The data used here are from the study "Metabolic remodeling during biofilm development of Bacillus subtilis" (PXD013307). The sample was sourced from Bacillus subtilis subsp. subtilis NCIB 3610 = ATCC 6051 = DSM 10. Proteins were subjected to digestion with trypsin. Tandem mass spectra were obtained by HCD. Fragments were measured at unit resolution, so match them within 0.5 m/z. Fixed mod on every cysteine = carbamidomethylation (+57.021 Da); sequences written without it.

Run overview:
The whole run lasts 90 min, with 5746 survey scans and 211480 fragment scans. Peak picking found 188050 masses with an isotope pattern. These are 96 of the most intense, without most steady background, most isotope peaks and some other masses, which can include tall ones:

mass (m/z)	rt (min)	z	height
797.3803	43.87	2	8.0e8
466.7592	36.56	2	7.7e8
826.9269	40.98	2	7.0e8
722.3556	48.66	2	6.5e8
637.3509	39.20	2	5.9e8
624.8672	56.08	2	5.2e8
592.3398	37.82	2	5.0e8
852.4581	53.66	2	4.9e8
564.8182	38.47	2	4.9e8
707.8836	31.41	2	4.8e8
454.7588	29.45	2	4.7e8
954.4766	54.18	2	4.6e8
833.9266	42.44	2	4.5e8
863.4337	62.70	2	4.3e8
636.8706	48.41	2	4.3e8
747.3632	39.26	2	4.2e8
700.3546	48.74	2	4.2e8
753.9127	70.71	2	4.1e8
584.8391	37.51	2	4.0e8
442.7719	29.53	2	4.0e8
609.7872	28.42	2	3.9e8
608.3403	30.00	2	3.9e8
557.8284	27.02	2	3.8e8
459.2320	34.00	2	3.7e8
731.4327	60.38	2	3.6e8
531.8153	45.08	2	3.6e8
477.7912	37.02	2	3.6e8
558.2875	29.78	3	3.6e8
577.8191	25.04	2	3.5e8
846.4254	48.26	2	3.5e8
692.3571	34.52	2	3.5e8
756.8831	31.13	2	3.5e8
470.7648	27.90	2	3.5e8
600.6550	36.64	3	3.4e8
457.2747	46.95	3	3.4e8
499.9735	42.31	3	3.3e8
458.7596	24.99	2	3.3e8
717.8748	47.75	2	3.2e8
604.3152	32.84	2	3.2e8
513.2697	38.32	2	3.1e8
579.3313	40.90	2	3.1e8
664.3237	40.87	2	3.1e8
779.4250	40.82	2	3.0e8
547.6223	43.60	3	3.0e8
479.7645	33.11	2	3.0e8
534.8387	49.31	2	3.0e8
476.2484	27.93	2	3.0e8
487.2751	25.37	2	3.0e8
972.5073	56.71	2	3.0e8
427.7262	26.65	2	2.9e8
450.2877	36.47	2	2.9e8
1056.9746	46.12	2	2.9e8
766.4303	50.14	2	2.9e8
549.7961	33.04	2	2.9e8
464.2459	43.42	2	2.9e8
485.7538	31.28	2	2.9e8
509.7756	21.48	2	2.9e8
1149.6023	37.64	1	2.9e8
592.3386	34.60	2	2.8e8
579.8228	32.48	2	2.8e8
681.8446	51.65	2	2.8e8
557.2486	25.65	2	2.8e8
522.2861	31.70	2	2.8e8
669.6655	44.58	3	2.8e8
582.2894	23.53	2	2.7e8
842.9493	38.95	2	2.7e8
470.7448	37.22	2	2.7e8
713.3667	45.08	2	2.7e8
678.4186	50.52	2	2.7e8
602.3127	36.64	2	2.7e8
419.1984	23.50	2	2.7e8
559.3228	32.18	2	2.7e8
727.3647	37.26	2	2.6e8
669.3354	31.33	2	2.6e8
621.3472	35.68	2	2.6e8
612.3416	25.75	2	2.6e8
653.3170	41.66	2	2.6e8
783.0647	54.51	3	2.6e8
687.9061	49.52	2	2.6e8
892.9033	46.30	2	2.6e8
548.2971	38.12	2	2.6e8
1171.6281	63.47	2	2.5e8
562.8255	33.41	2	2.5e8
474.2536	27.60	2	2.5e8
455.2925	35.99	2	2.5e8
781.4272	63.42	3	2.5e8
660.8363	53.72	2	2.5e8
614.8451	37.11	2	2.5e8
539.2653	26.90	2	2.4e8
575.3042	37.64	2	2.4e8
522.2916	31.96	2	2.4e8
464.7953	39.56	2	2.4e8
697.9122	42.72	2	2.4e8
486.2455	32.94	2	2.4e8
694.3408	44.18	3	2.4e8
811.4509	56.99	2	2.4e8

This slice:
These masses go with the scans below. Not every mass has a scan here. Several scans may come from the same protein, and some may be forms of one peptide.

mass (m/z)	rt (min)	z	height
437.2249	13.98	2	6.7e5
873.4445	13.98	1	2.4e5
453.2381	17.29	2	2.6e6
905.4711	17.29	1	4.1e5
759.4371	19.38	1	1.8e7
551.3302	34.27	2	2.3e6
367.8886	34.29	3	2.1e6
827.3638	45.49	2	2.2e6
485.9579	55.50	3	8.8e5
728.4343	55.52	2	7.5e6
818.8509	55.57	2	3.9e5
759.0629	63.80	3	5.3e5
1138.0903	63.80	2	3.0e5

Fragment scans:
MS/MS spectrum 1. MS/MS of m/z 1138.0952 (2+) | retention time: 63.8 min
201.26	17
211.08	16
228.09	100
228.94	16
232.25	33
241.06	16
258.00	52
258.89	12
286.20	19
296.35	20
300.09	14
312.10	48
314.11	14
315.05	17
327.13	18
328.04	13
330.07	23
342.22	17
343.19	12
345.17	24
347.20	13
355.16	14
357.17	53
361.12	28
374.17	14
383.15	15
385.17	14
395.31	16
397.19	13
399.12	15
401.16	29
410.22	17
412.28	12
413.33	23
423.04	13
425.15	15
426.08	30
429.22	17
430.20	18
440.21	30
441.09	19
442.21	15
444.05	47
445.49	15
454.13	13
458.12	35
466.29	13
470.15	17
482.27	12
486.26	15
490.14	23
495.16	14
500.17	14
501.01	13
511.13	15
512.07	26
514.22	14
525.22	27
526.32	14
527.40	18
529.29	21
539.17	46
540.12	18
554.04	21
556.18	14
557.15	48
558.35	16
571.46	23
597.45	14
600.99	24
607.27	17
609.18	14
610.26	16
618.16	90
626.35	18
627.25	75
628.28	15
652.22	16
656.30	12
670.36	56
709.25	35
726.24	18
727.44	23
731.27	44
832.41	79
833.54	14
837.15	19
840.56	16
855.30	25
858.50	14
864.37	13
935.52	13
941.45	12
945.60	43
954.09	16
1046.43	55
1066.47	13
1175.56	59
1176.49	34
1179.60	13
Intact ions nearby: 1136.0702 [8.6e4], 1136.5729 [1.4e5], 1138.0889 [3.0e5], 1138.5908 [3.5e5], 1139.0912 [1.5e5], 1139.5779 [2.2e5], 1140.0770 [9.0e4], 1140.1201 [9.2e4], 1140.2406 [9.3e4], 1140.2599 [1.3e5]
Explained peaks: 232.25 = y2 +GR, 361.12 = y3 +E, 490.14 = y4 +E, 618.16 = y5 +Q, 731.27 = y6 +I, 832.41 = y7 +T, 945.60 = y8 +L, 1046.43 = y9 +T, 1175.56 = y10 +E, 709.25 = y12(2+) +LE, 228.09 = b2 +VQ, 357.17 = b3 +E, 444.05 = b4 +S, 557.15 = b5 +L, 670.36 = b6 +I, 858.50 = b8 +ST, 211.08 = b2-NH3, 426.08 = b4-H2O, 539.17 = b5-H2O, 840.56 = b8-H2O, 529.29 = a5, 540.12 = b5-H2O+i, 558.35 = b5+i, 833.54 = y7+i, 1176.49 = y10+i
Best match: VQESLISTLEETLTIQEEGR [probable, 90%]
Protein: Uncharacterized protein YaaN (yaaN, P37535)

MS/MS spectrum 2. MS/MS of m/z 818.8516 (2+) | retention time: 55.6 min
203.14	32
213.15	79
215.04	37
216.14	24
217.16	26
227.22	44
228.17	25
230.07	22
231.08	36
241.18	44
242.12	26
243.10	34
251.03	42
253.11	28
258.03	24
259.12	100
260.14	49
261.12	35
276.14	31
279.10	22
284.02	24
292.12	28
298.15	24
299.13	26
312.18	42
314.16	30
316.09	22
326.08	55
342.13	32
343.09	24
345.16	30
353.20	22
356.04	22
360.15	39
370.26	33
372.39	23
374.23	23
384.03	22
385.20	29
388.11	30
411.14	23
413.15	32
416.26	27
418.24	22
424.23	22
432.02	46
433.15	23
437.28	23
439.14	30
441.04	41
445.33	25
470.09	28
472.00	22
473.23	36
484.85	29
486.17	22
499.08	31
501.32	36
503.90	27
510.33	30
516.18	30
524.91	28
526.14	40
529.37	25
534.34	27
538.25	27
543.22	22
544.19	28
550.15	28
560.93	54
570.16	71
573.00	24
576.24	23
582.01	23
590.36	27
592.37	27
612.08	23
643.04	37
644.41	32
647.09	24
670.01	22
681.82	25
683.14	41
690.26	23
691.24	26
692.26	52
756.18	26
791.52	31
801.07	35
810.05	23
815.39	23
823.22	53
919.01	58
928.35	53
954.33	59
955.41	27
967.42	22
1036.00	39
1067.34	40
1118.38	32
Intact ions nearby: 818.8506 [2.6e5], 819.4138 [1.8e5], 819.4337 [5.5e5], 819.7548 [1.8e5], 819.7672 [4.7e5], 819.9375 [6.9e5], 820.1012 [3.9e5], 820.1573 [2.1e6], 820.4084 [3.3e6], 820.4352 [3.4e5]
Explained peaks: 432.02 = y4, 692.26 = y6 +ME, 823.22 = y7 +M, 954.33 = y8 +M, 1067.34 = y9 +L, 534.34 = y9(2+), 441.04 = b4, 570.16 = b5 +E, 683.14 = b6 +L, 544.19 = y5-NH3, 284.02 = a3, 955.41 = y8+i
Best match: (pyro)-QAEEELMMMEGDLK [confident, 99%]
Protein: Uncharacterized protein YaaN (yaaN, P37535)

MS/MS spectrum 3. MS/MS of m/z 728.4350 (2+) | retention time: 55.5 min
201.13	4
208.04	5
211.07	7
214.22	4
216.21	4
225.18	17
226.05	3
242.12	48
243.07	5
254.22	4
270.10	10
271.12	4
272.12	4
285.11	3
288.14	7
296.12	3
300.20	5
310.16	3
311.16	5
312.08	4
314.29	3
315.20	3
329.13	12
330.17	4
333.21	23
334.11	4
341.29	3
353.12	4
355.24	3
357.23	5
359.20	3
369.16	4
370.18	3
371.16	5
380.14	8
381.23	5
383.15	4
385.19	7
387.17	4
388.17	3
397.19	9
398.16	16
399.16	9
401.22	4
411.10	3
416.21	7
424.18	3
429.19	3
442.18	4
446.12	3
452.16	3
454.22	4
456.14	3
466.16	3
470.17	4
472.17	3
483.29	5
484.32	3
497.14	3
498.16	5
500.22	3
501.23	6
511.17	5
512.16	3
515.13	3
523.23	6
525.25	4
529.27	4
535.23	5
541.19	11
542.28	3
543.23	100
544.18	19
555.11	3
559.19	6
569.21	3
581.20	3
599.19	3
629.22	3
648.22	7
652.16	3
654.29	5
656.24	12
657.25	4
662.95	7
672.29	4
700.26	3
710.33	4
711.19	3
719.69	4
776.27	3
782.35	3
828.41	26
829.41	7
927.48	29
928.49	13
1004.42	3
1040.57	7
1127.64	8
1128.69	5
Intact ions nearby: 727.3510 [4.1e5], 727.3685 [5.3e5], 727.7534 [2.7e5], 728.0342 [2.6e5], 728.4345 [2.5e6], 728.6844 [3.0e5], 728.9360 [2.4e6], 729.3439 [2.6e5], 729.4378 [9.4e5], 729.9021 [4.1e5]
Explained peaks: 333.21 = y2 +WK, 446.12 = y3 +L, 543.23 = y4 +P, 656.24 = y5 +I, 828.41 = y7 +TA, 927.48 = y8 +V, 1040.57 = y9 +I, 1127.64 = y10 +S, 242.12 = b2 +IQ, 329.13 = b3 +S, 416.21 = b4 +S, 529.27 = b5 +I, 429.19 = y3-NH3, 525.25 = y4-H2O, 710.33 = y6-NH3, 225.18 = b2-NH3, 311.16 = b3-H2O, 398.16 = b4-H2O, 511.17 = b5-H2O, 782.35 = b8-H2O, 501.23 = a5, 544.18 = y4+i, 657.25 = y5+i, 829.41 = y7+i, 928.49 = y8+i, 1128.69 = y10+i
Best match: IQSSIVTAIPLWK [confident, 99%]
Protein: Uncharacterized protein YaaN (yaaN, P37535)

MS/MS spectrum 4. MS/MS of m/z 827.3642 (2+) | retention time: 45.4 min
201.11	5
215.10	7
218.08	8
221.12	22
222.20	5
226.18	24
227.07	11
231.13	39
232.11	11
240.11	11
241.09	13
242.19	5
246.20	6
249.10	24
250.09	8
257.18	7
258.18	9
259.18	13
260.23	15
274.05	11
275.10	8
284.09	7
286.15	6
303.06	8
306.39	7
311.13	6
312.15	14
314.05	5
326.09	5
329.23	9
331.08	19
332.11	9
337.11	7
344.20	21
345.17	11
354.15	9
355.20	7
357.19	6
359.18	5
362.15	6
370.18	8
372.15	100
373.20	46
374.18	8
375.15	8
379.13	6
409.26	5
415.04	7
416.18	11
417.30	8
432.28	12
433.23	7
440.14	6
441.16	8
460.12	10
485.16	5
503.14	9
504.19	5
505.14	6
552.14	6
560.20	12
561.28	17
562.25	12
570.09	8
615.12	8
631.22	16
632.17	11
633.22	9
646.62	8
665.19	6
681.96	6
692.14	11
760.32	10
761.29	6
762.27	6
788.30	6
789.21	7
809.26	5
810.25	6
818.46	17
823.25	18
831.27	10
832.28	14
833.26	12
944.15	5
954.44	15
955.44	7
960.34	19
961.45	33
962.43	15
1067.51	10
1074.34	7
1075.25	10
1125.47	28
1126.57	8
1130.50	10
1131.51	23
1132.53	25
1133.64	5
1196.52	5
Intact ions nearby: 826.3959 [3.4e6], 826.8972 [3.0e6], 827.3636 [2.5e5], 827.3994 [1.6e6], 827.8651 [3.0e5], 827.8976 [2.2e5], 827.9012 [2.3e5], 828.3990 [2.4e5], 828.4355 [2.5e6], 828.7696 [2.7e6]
Compared with scan 2, this peptide measures about 17.03 Da heavier. Recurring here: that scan's y4, y7, y8 and y9.
Explained peaks: 260.23 = y2 +LK, 375.15 = y3 +D, 432.28 = y4 +G, 561.28 = y5 +E, 823.25 = y7 +MM, 954.44 = y8 +M, 1067.51 = y9 +L, 1196.52 = y10 +E, 329.23 = b3 +QAE, 831.27 = b7, 357.19 = y3-H2O, 311.13 = b3-H2O, 312.15 = b3-NH3, 440.14 = b4-H2O, 441.16 = b4-NH3, 818.46 = parent-H2O(2+), 955.44 = y8+i
Best match: QAEEELMMMEGDLK [likely, 80%]; alternatively QEAEELMMMEGDLK [unlikely, 15%]
The peaks leave doubt about the order of one residue pair.
Protein: Uncharacterized protein YaaN (yaaN, P37535), if the peptide is right

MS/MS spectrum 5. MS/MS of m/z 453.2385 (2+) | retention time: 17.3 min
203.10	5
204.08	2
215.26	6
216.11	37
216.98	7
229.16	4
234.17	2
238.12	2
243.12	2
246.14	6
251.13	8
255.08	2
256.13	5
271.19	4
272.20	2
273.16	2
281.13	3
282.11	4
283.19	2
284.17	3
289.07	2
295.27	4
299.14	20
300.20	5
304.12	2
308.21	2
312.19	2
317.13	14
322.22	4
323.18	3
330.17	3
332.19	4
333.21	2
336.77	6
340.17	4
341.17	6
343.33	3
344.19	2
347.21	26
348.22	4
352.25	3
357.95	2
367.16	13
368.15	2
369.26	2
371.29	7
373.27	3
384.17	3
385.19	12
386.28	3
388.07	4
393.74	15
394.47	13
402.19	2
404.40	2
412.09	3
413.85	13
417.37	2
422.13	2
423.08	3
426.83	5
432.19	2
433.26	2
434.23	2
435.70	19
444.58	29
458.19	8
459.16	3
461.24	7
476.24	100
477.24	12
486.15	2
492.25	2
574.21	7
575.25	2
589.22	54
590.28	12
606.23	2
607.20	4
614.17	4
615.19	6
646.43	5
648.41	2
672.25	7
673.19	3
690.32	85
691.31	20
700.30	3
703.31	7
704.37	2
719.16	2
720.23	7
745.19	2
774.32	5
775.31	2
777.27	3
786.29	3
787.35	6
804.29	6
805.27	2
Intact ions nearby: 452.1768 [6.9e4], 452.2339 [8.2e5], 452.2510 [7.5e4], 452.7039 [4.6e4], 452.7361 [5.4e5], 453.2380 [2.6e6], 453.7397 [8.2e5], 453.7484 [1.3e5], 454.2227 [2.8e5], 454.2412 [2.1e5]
Explained peaks: 246.14 = y2 +AR, 347.21 = y3 +T, 476.24 = y4 +E, 589.22 = y5 +I, 690.32 = y6 +T, 216.11 = b2 +TN, 317.13 = b3 +T, 229.16 = y2-NH3, 330.17 = y3-NH3, 458.19 = y4-H2O, 787.35 = y7-NH3, 393.74 = y7-H2O(2+), 299.14 = b3-H2O, 477.24 = y4+i, 590.28 = y5+i, 691.31 = y6+i
Best match: TNTIETAR [confident, 99%]
Protein: Uncharacterized protein YaaN (yaaN, P37535)

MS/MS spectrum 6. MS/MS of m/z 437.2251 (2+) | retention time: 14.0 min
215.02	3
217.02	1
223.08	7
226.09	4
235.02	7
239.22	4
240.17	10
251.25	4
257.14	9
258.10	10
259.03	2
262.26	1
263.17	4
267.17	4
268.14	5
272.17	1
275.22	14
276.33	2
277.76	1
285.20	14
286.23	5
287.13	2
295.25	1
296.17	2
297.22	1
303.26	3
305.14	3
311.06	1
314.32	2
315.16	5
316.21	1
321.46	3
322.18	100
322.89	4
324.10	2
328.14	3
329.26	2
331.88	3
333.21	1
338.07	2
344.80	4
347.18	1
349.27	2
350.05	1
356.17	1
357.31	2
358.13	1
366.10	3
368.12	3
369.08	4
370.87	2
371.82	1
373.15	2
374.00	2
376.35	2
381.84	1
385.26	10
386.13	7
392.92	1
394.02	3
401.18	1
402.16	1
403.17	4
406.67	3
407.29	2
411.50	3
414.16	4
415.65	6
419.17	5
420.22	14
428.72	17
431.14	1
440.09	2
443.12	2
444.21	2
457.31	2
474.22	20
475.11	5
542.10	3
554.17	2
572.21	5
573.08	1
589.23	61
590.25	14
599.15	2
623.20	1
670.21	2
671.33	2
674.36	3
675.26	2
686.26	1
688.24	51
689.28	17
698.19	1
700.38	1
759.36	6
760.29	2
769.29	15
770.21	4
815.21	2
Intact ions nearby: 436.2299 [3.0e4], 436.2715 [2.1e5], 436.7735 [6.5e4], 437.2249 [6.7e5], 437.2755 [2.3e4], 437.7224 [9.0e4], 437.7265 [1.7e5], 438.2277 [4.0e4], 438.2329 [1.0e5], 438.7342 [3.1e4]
Explained peaks: 275.22 = y2 +QK, 403.17 = y3 +Q, 474.22 = y4 +A, 589.23 = y5 +D, 688.24 = y6 +V, 759.36 = y7 +A, 285.20 = b3 +NAV, 258.10 = y2-NH3, 385.26 = y3-H2O, 572.21 = y5-NH3, 671.33 = y6-NH3, 267.17 = b3-H2O, 268.14 = b3-NH3, 257.14 = a3 or y2-H2O, 475.11 = y4+i, 573.08 = y5-NH3+i, 590.25 = y5+i, 689.28 = y6+i, 760.29 = y7+i
Best match: NAVDAQQK [confident, 99%]
Protein: Uncharacterized protein YaaN (yaaN, P37535)

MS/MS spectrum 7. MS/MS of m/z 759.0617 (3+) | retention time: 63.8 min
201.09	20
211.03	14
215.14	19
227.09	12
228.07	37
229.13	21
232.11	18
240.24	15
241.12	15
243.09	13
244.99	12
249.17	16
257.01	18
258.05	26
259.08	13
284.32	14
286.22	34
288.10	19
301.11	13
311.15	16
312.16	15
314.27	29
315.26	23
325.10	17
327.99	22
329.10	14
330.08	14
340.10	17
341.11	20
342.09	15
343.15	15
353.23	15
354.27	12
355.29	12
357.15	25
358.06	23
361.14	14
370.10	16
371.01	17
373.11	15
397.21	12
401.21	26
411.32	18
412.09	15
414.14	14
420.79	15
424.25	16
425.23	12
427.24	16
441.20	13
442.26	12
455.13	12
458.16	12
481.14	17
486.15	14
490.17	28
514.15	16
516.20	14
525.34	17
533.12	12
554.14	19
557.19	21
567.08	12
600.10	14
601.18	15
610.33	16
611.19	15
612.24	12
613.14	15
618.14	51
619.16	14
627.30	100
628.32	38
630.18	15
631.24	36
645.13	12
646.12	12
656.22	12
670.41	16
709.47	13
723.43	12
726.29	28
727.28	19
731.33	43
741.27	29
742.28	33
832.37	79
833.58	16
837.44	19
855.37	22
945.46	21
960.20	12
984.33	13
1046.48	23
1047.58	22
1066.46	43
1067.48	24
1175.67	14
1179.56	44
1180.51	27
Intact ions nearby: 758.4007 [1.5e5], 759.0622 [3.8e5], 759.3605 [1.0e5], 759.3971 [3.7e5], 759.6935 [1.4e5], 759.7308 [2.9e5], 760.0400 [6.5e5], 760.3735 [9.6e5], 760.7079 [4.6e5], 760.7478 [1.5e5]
Same neutral mass as scan 1, in a different charge state and at about the same time. Shared peaks include scan 1's y3, y4, y5, y6, y7, y8, y9 and y12(2+).
Explained peaks: 232.11 = y2 +GR, 361.14 = y3 +E, 490.17 = y4 +E, 618.14 = y5 +Q, 731.33 = y6 +I, 832.37 = y7 +T, 945.46 = y8 +L, 1046.48 = y9 +T, 709.47 = y12(2+) +LEE, 960.20 = y17(2+), 228.07 = b2 +VQ, 357.15 = b3 +E, 557.19 = b5 +SL, 670.41 = b6 +I, 343.15 = y3-H2O, 601.18 = y5-NH3, 211.03 = b2-NH3, 340.10 = b3-NH3, 619.16 = y5+i
Best match: VQESLISTLEETLTIQEEGR [confident, 99%]
Protein: Uncharacterized protein YaaN (yaaN, P37535)

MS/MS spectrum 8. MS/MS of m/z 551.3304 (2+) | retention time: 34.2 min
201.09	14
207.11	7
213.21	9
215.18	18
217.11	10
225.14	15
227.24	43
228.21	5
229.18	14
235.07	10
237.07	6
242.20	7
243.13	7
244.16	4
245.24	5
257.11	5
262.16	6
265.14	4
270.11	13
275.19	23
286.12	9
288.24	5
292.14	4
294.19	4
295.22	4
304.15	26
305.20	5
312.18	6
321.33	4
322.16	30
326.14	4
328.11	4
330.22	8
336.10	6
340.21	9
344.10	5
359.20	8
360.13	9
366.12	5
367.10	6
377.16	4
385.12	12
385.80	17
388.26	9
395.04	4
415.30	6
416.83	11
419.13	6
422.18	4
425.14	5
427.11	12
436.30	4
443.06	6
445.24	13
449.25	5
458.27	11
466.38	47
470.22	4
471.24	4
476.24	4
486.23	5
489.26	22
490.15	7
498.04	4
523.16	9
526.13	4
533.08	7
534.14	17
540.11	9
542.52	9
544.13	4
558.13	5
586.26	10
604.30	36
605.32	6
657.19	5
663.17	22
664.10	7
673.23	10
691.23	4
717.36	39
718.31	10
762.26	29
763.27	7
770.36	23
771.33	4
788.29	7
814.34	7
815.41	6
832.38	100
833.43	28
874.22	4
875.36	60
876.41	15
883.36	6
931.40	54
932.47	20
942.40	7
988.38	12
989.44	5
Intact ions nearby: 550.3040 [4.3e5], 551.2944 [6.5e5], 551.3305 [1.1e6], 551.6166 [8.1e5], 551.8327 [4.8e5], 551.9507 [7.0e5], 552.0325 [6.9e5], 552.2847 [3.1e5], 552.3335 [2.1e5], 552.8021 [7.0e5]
Explained peaks: 275.19 = y2 +KK, 388.26 = y3 +L, 489.26 = y4 +T, 604.30 = y5 +D, 717.36 = y6 +I, 832.38 = y7 +D, 416.83 = y7(2+), 931.40 = y8 +V, 466.38 = y8(2+), 270.11 = b3 +GLV, 385.12 = b4 +D, 257.11 = y2-H2O, 586.26 = y5-H2O, 367.10 = b4-H2O, 242.20 = a3, 542.52 = parent-H2O(2+), 490.15 = y4+i, 605.32 = y5+i, 718.31 = y6+i, 833.43 = y7+i, 932.47 = y8+i
Best match: GLVDIDTLKK [confident, 99%]
Protein: Uncharacterized protein YaaN (yaaN, P37535)

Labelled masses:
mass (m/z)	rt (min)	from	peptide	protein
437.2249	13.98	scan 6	NAVDAQQK	yaaN
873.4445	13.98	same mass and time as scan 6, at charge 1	NAVDAQQK	yaaN
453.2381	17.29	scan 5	TNTIETAR	yaaN
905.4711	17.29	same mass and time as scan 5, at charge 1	TNTIETAR	yaaN
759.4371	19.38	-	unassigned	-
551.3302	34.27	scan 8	GLVDIDTLKK	yaaN
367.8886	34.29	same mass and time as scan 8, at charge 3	GLVDIDTLKK	yaaN
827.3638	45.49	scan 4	QAEEELMMMEGDLK (uncertain)	yaaN, if the peptide is right
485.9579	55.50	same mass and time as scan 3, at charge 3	IQSSIVTAIPLWK	yaaN
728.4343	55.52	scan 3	IQSSIVTAIPLWK	yaaN
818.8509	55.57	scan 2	(pyro)-QAEEELMMMEGDLK	yaaN
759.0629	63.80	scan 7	VQESLISTLEETLTIQEEGR	yaaN
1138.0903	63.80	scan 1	VQESLISTLEETLTIQEEGR	yaaN

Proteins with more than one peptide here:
- Scans 1, 2, 3, 5, 6, 7 and 8: 6 peptides of Uncharacterized protein YaaN (yaaN, P37535). These scans cover residues 267-279, 293-300, 318-325, 330-359 and 364-377 of its 386 residues. Scan 4 may belong here too.